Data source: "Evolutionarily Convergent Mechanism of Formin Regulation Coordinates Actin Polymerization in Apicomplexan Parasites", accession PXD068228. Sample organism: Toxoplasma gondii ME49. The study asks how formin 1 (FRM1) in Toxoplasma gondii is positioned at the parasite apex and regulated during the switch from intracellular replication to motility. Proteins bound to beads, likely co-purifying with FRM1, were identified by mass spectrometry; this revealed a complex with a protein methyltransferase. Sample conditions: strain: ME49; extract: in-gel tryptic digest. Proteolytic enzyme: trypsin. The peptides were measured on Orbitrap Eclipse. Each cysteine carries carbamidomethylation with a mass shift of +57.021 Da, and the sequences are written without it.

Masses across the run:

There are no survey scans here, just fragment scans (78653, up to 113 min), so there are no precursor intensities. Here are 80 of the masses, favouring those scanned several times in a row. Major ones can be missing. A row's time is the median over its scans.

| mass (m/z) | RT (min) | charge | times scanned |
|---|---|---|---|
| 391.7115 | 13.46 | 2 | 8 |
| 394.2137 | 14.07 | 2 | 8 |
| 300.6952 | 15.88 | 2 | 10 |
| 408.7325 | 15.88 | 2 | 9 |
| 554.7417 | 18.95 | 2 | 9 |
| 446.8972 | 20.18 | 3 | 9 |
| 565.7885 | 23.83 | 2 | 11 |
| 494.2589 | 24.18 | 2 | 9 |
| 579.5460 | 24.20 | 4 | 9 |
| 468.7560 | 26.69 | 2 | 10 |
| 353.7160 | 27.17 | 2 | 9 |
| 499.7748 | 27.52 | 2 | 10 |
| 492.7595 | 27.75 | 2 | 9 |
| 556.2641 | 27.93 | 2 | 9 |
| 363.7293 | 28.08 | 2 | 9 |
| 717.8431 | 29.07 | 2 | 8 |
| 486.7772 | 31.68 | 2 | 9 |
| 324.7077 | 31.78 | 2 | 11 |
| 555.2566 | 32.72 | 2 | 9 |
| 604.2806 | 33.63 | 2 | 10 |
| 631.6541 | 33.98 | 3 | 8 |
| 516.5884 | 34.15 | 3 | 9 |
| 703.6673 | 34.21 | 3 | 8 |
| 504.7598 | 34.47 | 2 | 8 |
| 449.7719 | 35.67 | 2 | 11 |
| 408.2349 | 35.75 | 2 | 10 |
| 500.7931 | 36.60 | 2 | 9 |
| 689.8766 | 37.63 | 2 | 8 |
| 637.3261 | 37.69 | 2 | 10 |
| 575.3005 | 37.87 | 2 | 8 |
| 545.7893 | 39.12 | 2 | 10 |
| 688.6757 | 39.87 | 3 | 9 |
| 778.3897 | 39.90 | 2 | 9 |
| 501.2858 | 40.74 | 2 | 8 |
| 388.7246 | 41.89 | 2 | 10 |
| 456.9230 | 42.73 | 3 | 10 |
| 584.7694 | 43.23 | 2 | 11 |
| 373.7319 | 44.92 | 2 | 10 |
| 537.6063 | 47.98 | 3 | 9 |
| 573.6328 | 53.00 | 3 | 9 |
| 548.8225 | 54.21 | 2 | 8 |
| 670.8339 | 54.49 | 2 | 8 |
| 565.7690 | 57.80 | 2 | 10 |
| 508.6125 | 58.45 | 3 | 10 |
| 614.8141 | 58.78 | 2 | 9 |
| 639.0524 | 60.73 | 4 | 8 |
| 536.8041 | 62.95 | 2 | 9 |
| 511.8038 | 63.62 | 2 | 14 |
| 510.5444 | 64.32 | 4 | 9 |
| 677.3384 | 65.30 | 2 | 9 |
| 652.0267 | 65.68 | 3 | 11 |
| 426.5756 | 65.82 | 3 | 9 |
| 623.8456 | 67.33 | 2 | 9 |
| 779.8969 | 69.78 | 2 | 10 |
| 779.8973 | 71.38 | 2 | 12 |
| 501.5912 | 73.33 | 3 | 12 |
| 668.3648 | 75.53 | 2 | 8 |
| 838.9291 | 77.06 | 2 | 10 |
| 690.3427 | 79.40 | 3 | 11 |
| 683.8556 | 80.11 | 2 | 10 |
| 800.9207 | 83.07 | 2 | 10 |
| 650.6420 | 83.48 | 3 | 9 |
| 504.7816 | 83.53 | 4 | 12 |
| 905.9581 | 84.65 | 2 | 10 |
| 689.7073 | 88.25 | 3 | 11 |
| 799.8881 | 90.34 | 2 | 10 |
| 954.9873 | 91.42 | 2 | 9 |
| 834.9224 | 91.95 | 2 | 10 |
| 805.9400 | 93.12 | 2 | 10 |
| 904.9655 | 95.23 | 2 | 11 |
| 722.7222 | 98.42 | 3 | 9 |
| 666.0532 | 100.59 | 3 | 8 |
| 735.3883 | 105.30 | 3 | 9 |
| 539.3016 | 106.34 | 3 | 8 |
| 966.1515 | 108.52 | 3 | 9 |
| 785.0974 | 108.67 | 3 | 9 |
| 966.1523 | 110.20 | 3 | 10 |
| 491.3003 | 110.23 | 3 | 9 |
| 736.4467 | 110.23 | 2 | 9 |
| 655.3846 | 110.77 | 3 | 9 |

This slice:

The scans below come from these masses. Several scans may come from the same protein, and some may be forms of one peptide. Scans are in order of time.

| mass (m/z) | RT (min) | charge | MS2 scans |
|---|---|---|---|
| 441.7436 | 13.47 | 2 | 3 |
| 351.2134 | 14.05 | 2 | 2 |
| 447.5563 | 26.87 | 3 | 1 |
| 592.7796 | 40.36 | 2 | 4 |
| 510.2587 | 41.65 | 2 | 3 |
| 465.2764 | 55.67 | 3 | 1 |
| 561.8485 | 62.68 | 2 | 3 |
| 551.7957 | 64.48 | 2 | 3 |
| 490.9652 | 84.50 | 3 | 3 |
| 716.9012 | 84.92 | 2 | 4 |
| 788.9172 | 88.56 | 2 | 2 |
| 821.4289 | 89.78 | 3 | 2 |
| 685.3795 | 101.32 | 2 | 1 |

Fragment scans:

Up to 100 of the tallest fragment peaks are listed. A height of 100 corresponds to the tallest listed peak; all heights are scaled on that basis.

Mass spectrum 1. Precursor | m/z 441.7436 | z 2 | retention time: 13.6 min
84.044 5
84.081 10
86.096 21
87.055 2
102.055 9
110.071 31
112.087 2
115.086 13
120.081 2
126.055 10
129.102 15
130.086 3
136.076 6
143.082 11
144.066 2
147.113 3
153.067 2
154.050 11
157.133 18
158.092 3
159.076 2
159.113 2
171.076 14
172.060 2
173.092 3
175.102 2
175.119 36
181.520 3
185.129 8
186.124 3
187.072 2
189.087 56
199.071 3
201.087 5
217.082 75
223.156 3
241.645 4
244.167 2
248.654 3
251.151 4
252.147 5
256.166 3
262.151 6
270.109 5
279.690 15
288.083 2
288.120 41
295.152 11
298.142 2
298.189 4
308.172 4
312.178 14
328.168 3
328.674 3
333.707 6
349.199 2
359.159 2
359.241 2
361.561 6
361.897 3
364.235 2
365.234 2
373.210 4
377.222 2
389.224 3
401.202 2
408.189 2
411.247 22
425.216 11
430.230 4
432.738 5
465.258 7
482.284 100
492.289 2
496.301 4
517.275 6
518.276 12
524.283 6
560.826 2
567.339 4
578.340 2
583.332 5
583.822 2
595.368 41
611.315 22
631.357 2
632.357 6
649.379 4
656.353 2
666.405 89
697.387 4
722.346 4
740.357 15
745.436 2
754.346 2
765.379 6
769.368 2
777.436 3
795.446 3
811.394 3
Top candidate: SEAIAVHR
How sure: 99%
Assigned peaks:
175.119 y1
312.178 y2
411.247 y3
482.284 y4
241.645 y4^2
595.368 y5
298.189 y5^2
666.405 y6
333.707 y6^2
795.446 y7
217.082 b2
288.120 b3
401.202 b4
158.092 y1-NH3
295.152 y2-NH3
465.258 y4-NH3
578.340 y5-NH3
649.379 y6-NH3
777.436 y7-H2O
389.224 y7-H2O^2
199.071 b2-H2O
270.109 b3-H2O
189.087 a2
373.210 a4
432.738 parent-H2O^2
157.133 int(AI-CO)
173.092 int(EA-CO)
185.129 int(AI)
201.087 int(EA)
256.166 int(AIA)
308.172 int(AVH)
84.044 imm(E-H2O)
86.096 imm(L/I)
102.055 imm(E)
110.071 imm(H)
112.087 imm(R-NH3)

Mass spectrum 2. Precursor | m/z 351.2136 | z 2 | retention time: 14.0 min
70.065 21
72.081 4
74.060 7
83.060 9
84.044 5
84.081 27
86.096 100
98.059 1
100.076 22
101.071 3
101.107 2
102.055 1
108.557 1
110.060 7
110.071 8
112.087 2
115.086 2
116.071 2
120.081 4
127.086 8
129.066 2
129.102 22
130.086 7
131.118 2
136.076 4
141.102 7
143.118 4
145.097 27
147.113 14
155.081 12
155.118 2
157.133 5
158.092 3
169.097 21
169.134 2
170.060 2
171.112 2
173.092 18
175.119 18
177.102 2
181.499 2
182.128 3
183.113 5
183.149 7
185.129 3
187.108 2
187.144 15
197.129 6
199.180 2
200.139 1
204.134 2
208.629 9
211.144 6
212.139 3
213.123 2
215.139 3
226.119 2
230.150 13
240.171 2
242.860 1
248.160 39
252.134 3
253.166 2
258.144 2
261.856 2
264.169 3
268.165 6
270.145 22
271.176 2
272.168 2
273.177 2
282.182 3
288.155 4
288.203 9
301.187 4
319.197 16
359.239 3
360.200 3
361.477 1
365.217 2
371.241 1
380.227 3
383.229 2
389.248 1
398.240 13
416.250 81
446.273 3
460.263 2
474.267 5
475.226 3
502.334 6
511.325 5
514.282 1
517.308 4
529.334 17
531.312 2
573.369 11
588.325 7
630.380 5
Top candidate: ATLPATK
How sure: 99%
Assigned peaks:
147.113 y1
248.160 y2
319.197 y3
416.250 y4
208.629 y4^2
529.334 y5
630.380 y6
173.092 b2
383.229 b4
129.102 y1-H2O
130.086 y1-NH3
230.150 y2-H2O
301.187 y3-H2O
398.240 y4-H2O
511.325 y5-H2O
155.081 b2-H2O
268.165 b3-H2O
365.217 b4-H2O
145.097 a2
141.102 int(PA-CO)
169.097 int(PA)
183.149 int(LP-CO)
187.144 int(TL-CO)
197.129 int(TL-H2O)
211.144 int(LP)
215.139 int(TL)
252.134 int(PAT-H2O)
270.145 int(PAT)
282.182 int(LPA)
70.065 imm(P)
74.060 imm(T)
84.081 imm(K-NH3)
86.096 imm(L/I)
101.107 imm(K)

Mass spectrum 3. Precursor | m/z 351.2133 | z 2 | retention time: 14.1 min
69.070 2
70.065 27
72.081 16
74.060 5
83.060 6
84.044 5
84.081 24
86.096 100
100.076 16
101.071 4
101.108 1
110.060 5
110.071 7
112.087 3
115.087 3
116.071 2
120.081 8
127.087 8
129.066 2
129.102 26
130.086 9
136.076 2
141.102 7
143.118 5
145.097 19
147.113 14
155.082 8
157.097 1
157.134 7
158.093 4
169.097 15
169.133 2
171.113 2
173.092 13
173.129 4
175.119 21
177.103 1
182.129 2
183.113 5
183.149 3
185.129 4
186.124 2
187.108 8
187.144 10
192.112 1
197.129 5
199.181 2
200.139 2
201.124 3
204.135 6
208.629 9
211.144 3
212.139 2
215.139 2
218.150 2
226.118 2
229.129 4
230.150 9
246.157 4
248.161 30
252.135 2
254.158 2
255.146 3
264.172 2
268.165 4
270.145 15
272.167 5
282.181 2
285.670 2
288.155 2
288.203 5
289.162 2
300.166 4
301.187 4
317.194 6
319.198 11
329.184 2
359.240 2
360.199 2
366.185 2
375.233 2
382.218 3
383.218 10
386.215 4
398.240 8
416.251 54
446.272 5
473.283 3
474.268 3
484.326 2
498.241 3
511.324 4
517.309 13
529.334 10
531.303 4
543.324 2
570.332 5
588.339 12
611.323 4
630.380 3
The same precursor as scan 2 and at about the same time. The peaks in common include scan 2's b2, y1, y2, y3, y4, y4^2, y5 and y6.
Top candidate: ATLPATK
How sure: 99%
Assigned peaks:
147.113 y1
248.161 y2
319.198 y3
416.251 y4
208.629 y4^2
529.334 y5
630.380 y6
173.092 b2
129.102 y1-H2O
130.086 y1-NH3
230.150 y2-H2O
301.187 y3-H2O
398.240 y4-H2O
511.324 y5-H2O
155.082 b2-H2O
268.165 b3-H2O
145.097 a2
141.102 int(PA-CO)
169.097 int(PA)
183.149 int(LP-CO)
187.144 int(TL-CO)
197.129 int(TL-H2O)
211.144 int(LP)
215.139 int(TL)
252.135 int(PAT-H2O)
270.145 int(PAT)
282.181 int(LPA)
70.065 imm(P)
74.060 imm(T)
84.081 imm(K-NH3)
86.096 imm(L/I)
101.108 imm(K)

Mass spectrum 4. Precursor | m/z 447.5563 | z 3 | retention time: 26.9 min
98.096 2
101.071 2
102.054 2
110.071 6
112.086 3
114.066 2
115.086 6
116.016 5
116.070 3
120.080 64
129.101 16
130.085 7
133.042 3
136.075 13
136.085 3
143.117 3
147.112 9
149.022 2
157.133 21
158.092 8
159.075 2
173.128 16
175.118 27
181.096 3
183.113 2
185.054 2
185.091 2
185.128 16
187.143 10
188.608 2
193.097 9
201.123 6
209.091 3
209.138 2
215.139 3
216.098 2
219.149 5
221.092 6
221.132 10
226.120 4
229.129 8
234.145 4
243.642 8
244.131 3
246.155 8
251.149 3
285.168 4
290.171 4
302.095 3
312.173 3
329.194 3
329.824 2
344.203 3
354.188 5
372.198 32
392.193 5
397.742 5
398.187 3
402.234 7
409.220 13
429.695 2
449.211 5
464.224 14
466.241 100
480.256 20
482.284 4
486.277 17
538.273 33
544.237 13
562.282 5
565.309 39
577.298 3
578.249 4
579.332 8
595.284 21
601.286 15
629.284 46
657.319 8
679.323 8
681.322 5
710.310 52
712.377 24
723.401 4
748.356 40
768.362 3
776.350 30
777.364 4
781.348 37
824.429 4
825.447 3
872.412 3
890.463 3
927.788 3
Top candidate: RQSPCFVGYAR
How sure: 99%
Assigned peaks:
175.118 y1
246.155 y2
409.220 y3
466.241 y4
565.309 y5
712.377 y6
872.412 y7
285.168 b2
372.198 b3
629.284 b5
776.350 b6
158.092 y1-NH3
229.129 y2-NH3
392.193 y3-NH3
449.211 y4-NH3
354.188 b3-H2O
226.120 b4-H2O^2
429.695 b7-NH3^2
344.203 a3
601.286 a5
748.356 a6
185.091 int(SP)
193.097 int(GY-CO)
216.098 int(QS)
221.092 int(GY)
101.071 imm(Q)
112.086 imm(R-NH3)
120.080 imm(F)
133.042 imm(C(cam))
136.075 imm(Y)

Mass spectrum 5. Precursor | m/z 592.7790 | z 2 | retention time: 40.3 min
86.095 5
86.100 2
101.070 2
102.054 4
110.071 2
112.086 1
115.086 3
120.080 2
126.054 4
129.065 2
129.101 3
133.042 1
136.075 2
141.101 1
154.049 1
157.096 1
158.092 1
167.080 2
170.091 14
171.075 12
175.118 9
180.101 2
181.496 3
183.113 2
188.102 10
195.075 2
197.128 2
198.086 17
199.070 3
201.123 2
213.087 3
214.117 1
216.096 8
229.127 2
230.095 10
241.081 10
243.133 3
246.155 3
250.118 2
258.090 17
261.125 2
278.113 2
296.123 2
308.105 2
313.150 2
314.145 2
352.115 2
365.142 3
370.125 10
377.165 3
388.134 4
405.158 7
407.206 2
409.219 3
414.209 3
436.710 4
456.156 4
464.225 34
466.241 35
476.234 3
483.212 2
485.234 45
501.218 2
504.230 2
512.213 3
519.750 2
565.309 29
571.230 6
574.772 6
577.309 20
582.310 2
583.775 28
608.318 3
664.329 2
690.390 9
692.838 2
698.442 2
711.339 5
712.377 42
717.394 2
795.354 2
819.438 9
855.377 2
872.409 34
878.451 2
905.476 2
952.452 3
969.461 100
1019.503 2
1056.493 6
Against scan 4, the neutral mass is about 156.10 Da lighter. The peaks in common include that scan's y1, y2, y3, y4, y5, y6 and y7. Moved by the same mass: scan 4's b3 to 216.096 (b2 here).
Top candidate: QSPCFVGYAR
How sure: 99%
Assigned peaks:
175.118 y1
246.155 y2
409.219 y3
466.241 y4
565.309 y5
712.377 y6
872.409 y7
436.710 y7^2
969.461 y8
485.234 y8^2
1056.493 y9
216.096 b2
313.150 b3
158.092 y1-NH3
229.127 y2-NH3
855.377 y7-NH3
198.086 b2-H2O
199.070 b2-NH3
296.123 b3-NH3
456.156 b4-NH3
101.070 a1
188.102 a2
583.775 parent-H2O^2
129.101 int(VG-CO)
157.096 int(VG)
230.095 int(PC-CO)
258.090 int(PC)
308.105 int(CF)
405.158 int(PCF)
504.230 int(PCFV)
112.086 imm(R-NH3)
120.080 imm(F)
133.042 imm(C(cam))
136.075 imm(Y)

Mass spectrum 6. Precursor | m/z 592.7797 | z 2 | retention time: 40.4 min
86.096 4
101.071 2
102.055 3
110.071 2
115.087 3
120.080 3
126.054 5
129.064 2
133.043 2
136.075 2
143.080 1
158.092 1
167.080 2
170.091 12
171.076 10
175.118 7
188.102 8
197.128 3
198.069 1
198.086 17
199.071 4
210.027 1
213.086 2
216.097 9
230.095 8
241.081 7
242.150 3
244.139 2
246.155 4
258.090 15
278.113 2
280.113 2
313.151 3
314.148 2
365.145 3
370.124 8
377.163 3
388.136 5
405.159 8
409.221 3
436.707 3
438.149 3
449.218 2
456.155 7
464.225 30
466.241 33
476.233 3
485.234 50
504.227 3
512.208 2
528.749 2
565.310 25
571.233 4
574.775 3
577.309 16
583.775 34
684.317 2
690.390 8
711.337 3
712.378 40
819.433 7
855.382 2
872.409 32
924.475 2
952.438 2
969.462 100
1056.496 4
Same precursor as scan 5 and at about the same time. Shared peaks include scan 5's y4, y5, y6, y7, y7^2, y8, y8^2 and y9.
Top candidate: QSPCFVGYAR
How sure: 99%
Assigned peaks:
175.118 y1
246.155 y2
409.221 y3
466.241 y4
565.310 y5
712.378 y6
872.409 y7
436.707 y7^2
969.462 y8
485.234 y8^2
1056.496 y9
528.749 y9^2
216.097 b2
313.151 b3
158.092 y1-NH3
449.218 y4-NH3
855.382 y7-NH3
952.438 y8-NH3
198.086 b2-H2O
199.071 b2-NH3
456.155 b4-NH3
101.071 a1
188.102 a2
583.775 parent-H2O^2
230.095 int(PC-CO)
258.090 int(PC)
405.159 int(PCF)
504.227 int(PCFV)
120.080 imm(F)
133.043 imm(C(cam))
136.075 imm(Y)

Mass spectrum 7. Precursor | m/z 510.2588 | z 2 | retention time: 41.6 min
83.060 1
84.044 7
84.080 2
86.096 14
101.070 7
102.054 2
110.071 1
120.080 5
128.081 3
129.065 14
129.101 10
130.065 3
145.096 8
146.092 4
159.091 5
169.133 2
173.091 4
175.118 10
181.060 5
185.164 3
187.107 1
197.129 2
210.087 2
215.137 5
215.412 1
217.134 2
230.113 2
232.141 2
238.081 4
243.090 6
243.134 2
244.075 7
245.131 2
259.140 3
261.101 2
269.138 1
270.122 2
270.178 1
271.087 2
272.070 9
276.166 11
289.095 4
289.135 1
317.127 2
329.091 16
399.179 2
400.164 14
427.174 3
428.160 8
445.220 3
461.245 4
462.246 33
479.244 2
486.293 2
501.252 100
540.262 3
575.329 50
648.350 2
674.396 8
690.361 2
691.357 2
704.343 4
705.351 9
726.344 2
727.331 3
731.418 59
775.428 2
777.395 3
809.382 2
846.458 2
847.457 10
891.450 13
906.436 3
Top candidate: QCGVLWTR
How sure: 99%
Assigned peaks:
175.118 y1
276.166 y2
462.246 y3
575.329 y4
674.396 y5
731.418 y6
891.450 y7
289.095 b2
259.140 y2-NH3
445.220 y3-NH3
271.087 b2-H2O
272.070 b2-NH3
329.091 b3-NH3
427.174 b4-H2O
428.160 b4-NH3
540.262 b5-H2O
726.344 b6-H2O
101.070 a1
261.101 a2
501.252 parent-H2O^2
270.178 int(GVL)
317.127 int(CGV)
84.044 imm(Q-NH3)
86.096 imm(L/I)
159.091 imm(W)

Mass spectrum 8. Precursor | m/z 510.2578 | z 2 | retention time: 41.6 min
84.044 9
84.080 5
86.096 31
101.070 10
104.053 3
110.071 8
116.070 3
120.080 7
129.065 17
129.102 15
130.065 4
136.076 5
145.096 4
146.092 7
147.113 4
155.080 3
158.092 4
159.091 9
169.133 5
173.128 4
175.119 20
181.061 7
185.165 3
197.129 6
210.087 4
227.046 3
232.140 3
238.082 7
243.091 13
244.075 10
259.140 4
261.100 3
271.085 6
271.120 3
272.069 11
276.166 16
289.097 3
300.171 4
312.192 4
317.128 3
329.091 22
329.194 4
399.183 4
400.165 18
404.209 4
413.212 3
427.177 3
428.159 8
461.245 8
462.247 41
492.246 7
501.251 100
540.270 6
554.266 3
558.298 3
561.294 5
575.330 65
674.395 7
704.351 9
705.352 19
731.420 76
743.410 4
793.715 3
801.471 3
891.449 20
Same precursor as scan 7 and at about the same time. Recurring here: scan 7's b2, y1, y2, y3, y4, y5, y6 and y7.
Top candidate: QCGVLWTR
How sure: 99%
Assigned peaks:
175.119 y1
276.166 y2
462.247 y3
575.330 y4
674.395 y5
731.420 y6
891.449 y7
289.097 b2
158.092 y1-NH3
259.140 y2-NH3
558.298 y4-NH3
271.085 b2-H2O
272.069 b2-NH3
329.091 b3-NH3
427.177 b4-H2O
428.159 b4-NH3
101.070 a1
261.100 a2
501.251 parent-H2O^2
300.171 int(LW)
317.128 int(CGV)
84.044 imm(Q-NH3)
86.096 imm(L/I)
159.091 imm(W)

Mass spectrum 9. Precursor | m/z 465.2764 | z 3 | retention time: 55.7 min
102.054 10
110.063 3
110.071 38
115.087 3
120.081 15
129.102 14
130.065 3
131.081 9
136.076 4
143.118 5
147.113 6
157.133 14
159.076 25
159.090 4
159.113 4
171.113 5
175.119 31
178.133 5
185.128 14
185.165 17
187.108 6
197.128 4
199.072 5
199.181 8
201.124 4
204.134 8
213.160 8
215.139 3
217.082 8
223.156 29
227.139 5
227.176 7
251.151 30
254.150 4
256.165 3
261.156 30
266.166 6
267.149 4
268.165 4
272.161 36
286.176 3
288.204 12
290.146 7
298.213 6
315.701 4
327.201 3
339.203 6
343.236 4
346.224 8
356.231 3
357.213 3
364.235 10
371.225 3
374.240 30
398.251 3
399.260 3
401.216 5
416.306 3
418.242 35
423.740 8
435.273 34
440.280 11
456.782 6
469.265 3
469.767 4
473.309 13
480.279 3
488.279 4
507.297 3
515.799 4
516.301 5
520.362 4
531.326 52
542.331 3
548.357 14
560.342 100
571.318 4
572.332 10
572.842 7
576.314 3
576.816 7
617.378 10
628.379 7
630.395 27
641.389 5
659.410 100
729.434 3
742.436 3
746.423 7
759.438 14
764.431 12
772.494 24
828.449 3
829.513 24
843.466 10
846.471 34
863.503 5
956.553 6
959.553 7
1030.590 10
Top candidate: HLLAISEVIKDR
How sure: 99%
Assigned peaks:
175.119 y1
290.146 y2
418.242 y3
531.326 y4
266.166 y4^2
630.395 y5
315.701 y5^2
759.438 y6
846.471 y7
423.740 y7^2
959.553 y8
480.279 y8^2
1030.590 y9
515.799 y9^2
251.151 b2
364.235 b3
435.273 b4
548.357 b5
764.431 b7
863.503 b8
401.216 y3-NH3
346.224 b3-H2O
617.378 b6-H2O
746.423 b7-H2O
223.156 a2
520.362 a5
298.213 int(LLA)
357.213 int(IKD)
102.054 imm(E)
110.071 imm(H)
516.301 y9^2 M+1
Apparently also in the isolation window: TGLVSVLGGK [z=2] - y1 147.113, b2 159.076, y2 204.134, y3 261.156, b3 272.161, y4 374.240, y5 473.309, y6 560.342, y7 659.410, y8 772.494, y9 829.513

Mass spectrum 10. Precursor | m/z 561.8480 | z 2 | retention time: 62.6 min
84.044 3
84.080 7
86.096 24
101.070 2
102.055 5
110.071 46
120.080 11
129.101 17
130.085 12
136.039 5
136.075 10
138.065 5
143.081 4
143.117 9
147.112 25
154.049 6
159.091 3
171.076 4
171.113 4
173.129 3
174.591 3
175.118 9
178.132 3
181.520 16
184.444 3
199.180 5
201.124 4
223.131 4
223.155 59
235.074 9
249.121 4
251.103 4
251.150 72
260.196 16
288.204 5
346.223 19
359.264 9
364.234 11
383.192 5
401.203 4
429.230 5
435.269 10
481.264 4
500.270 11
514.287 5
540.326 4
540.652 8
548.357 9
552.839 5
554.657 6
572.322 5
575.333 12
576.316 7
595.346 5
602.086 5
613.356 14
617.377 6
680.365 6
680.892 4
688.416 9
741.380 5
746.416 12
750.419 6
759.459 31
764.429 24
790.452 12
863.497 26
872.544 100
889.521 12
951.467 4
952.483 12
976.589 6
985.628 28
Compared with scan 9, the neutral mass is about 271.13 Da lighter. The peaks in common include scan 9's b2, b3, b4, b5, b7 and b8. Moved by the same mass: scan 9's y3 to 147.112 (y1 here), y4 to 260.196 (y2 here), y5 to 359.264 (y3 here), y7 to 575.333 (y5 here), y8 to 688.416 (y6 here).
Top candidate: HLLAISEVIK
How sure: 99%
Assigned peaks:
147.112 y1
260.196 y2
359.264 y3
575.333 y5
688.416 y6
759.459 y7
872.544 y8
985.628 y9
251.150 b2
364.234 b3
435.269 b4
548.357 b5
764.429 b7
863.497 b8
976.589 b9
129.101 y1-H2O
130.085 y1-NH3
346.223 b3-H2O
617.377 b6-H2O
746.416 b7-H2O
223.155 a2
552.839 parent-H2O^2
173.129 int(IS-CO)
201.124 int(IS)
401.203 int(AISE)
84.044 imm(E-H2O)
84.080 imm(K-NH3)
86.096 imm(L/I)
102.055 imm(E)
110.071 imm(H)

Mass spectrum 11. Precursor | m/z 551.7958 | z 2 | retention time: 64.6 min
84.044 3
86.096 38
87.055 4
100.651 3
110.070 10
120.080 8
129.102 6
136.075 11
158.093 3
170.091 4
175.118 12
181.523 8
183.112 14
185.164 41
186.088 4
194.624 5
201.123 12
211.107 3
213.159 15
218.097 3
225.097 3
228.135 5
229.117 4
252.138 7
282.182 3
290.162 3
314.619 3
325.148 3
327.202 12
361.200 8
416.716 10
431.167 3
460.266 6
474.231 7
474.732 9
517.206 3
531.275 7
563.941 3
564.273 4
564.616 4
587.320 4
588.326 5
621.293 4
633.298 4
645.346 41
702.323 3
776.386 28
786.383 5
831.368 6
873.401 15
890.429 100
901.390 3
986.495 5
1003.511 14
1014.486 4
Top candidate: VLNMGQVWR
How sure: 99%
Assigned peaks:
175.118 y1
361.200 y2
460.266 y3
588.326 y4
645.346 y5
776.386 y6
890.429 y7
1003.511 y8
213.159 b2
327.202 b3
158.093 y1-NH3
873.401 y7-NH3
986.495 y8-NH3
185.164 a2
186.088 int(GQ)
228.135 int(LN)
431.167 int(NMGQ)
84.044 imm(Q-NH3)
86.096 imm(L/I)
87.055 imm(N)

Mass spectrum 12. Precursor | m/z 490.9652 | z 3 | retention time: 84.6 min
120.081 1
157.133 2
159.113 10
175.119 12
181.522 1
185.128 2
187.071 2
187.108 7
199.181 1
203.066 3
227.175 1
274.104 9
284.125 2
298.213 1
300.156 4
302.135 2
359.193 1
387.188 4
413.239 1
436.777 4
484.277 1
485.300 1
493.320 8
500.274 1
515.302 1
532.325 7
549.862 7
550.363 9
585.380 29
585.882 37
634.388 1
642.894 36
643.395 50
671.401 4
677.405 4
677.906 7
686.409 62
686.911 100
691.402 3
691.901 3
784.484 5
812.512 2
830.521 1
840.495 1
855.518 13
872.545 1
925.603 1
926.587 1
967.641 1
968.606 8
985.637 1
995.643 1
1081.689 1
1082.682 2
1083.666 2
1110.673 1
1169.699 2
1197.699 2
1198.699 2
Top candidate: VSDALLAIRPFIR
How sure: 99%
Assigned peaks:
175.119 y1
532.325 y4
872.545 y7
436.777 y7^2
985.637 y8
493.320 y8^2
549.862 y9^2
585.380 y10^2
642.894 y11^2
686.409 y12^2
187.108 b2
302.135 b3
515.302 y4-NH3
671.401 y5-NH3
784.484 y6-NH3
855.518 y7-NH3
968.606 y8-NH3
1081.689 y9-NH3
677.405 y12-H2O^2
284.125 b3-H2O
159.113 a2
157.133 int(AL-CO)
185.128 int(AL)
187.071 int(DA)
199.181 int(LL-CO)
203.066 int(SD)
227.175 int(LL)
274.104 int(SDA)
298.213 int(ALL)
300.156 int(DAL)
387.188 int(SDAL)
413.239 int(DALL)
120.081 imm(F)
550.363 y9^2 M+1
585.882 y10^2 M+1
643.395 y11^2 M+1
686.911 y12^2 M+1

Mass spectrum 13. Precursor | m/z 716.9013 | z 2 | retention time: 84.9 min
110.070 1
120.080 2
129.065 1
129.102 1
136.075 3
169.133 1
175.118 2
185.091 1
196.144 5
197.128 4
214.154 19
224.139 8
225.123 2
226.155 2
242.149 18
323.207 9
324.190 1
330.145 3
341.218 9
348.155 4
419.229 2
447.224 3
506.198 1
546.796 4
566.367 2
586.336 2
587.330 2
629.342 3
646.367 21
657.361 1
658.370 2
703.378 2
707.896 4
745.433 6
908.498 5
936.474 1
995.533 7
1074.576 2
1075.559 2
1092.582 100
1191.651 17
Top candidate: QIVPSYVPLGGFR
How sure: 99%
Assigned peaks:
175.118 y1
646.367 y6
745.433 y7
908.498 y8
995.533 y9
1092.582 y10
546.796 y10^2
1191.651 y11
242.149 b2
341.218 b3
629.342 y6-NH3
1074.576 y10-H2O
1075.559 y10-NH3
587.330 y11-H2O^2
224.139 b2-H2O
225.123 b2-NH3
323.207 b3-H2O
324.190 b3-NH3
214.154 a2
707.896 parent-H2O^2
169.133 int(VP-CO)
185.091 int(PS)
197.128 int(VP)
330.145 int(PSY-H2O)
348.155 int(PSY)
447.224 int(VPSY)
657.361 int(PSYVPL)
120.080 imm(F)
136.075 imm(Y)

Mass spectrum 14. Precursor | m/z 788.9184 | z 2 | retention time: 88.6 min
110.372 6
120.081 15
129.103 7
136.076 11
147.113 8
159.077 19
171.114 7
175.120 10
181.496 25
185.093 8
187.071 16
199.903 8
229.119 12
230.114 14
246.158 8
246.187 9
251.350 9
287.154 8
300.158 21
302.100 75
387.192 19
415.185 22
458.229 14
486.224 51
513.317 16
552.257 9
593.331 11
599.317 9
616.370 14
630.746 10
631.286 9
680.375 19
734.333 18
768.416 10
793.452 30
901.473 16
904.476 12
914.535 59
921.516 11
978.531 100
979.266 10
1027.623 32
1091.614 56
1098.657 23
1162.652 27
Top candidate: DADLALGQLSSM[+15.9949]LVK
How sure: 99%
Assigned peaks:
147.113 y1
593.331 y5
680.375 y6
793.452 y7
921.516 y8
978.531 y9
1091.614 y10
1162.652 y11
187.071 b2
302.100 b3
415.185 b4
486.224 b5
129.103 y1-H2O
616.370 y6-CH4SO
904.476 y8-NH3
914.535 y9-CH4SO
1027.623 y10-CH4SO
1098.657 y11-CH4SO
159.077 a2
387.192 a4
458.229 a5
171.114 int(LG)
229.119 int(DL)
300.158 int(ADL)

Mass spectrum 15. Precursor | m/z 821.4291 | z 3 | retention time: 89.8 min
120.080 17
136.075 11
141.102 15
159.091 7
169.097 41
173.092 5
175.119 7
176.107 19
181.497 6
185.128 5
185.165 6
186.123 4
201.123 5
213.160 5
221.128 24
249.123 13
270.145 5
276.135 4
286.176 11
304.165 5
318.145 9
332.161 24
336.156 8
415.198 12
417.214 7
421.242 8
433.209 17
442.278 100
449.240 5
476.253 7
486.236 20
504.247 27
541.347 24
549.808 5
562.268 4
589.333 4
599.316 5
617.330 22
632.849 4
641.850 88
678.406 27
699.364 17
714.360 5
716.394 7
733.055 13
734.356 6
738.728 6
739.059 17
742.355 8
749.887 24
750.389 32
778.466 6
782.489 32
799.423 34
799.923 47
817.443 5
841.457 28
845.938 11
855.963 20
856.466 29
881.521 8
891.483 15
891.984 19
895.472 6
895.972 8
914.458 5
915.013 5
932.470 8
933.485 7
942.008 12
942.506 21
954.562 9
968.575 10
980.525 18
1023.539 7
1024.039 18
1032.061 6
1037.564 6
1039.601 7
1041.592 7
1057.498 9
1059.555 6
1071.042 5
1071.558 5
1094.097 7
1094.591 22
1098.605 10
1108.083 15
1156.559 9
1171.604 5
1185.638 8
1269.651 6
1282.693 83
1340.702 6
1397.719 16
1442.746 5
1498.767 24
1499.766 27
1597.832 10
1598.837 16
Top candidate: FTPAYTAIVTDPSGSLYHVPLGR
How sure: 99%
Assigned peaks:
175.119 y1
442.278 y4
541.347 y5
678.406 y6
421.242 y7^2
954.562 y8
1041.592 y9
1098.605 y10
549.808 y10^2
1185.638 y11
1282.693 y12
641.850 y12^2
1397.719 y13
699.364 y13^2
1498.767 y14
749.887 y14^2
1597.832 y15
799.423 y15^2
855.963 y16^2
891.483 y17^2
942.008 y18^2
1023.539 y19^2
738.728 y21^3
249.123 b2
417.214 b4
632.849 y12-H2O^2
933.485 y18-NH3^2
562.268 b5-H2O
734.356 b7-H2O
221.128 a2
141.102 int(PA-CO)
169.097 int(PA)
173.092 int(TA)
185.128 int(AI)
185.165 int(IV-CO)
201.123 int(VT)
213.160 int(IV)
270.145 int(TPA)
286.176 int(TAI)
318.145 int(AYT-H2O)
332.161 int(PAY)
336.156 int(AYT)
433.209 int(TPAY)
449.240 int(YTAI)
504.247 int(PAYTA)
617.330 int(PAYTAI)
120.080 imm(F)
136.075 imm(Y)
750.389 y14^2 M+1
799.923 y15^2 M+1
856.466 y16^2 M+1
891.984 y17^2 M+1
942.506 y18^2 M+1
1499.766 y14 M+1
1598.837 y15 M+1

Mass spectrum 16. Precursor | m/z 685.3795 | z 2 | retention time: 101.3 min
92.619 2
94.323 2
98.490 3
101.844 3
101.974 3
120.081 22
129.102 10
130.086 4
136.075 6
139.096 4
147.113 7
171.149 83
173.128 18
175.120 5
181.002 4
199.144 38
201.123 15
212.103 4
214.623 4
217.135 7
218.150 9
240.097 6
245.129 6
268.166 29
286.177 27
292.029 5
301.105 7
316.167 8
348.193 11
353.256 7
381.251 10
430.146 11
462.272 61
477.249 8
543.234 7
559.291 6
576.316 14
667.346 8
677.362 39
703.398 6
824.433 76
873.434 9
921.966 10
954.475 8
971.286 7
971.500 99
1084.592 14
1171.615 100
Top candidate: VVSLFFTNPFAK
How sure: 99%
Assigned peaks:
147.113 y1
218.150 y2
462.272 y4
576.316 y5
677.362 y6
824.433 y7
971.500 y8
1084.592 y9
1171.615 y10
199.144 b2
286.177 b3
129.102 y1-H2O
130.086 y1-NH3
201.123 y2-NH3
348.193 y3-NH3
559.291 y5-NH3
954.475 y8-NH3
477.249 y8-H2O^2
268.166 b3-H2O
381.251 b4-H2O
171.149 a2
212.103 int(NP)
217.135 int(PF-CO)
245.129 int(PF)
316.167 int(PFA)
120.081 imm(F)

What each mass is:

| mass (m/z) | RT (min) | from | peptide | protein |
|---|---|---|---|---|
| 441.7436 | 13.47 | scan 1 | SEAIAVHR | Transmembrane protein (A0A7J6KC31) |
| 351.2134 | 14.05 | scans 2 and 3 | ATLPATK | Transmembrane protein (A0A7J6KC31) |
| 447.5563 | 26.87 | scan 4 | RQSPCFVGYAR | Transmembrane protein (A0A7J6KC31) |
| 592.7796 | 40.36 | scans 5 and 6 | QSPCFVGYAR | Transmembrane protein (A0A7J6KC31) |
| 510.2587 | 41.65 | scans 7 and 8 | QCGVLWTR | Transmembrane protein (A0A7J6KC31) |
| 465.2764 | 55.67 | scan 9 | HLLAISEVIKDR | Transmembrane protein (A0A7J6KC31) |
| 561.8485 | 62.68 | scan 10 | HLLAISEVIK | Transmembrane protein (A0A7J6KC31) |
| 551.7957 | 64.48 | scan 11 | VLNMGQVWR | Transmembrane protein (A0A7J6KC31) |
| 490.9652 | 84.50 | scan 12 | VSDALLAIRPFIR | Transmembrane protein (A0A7J6KC31) |
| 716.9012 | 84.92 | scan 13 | QIVPSYVPLGGFR | Transmembrane protein (A0A7J6KC31) |
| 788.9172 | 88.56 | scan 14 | DADLALGQLSSM[+15.9949]LVK | Transmembrane protein (A0A7J6KC31) |
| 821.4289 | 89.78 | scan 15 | FTPAYTAIVTDPSGSLYHVPLGR | Transmembrane protein (A0A7J6KC31) |
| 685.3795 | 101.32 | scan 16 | VVSLFFTNPFAK | Transmembrane protein (A0A7J6KC31) |

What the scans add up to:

- Scans 1, 2, 3, 4, 5, 6, 7, 8, 9, 10, 11, 12, 13, 14, 15 and 16: 13 peptides of Transmembrane protein (TGRH88_017020, A0A7J6KC31). These scans cover residues 455-507, 514-525, 544-551, 559-571, 592-616, 626-636 and 644-652 of its 738 residues.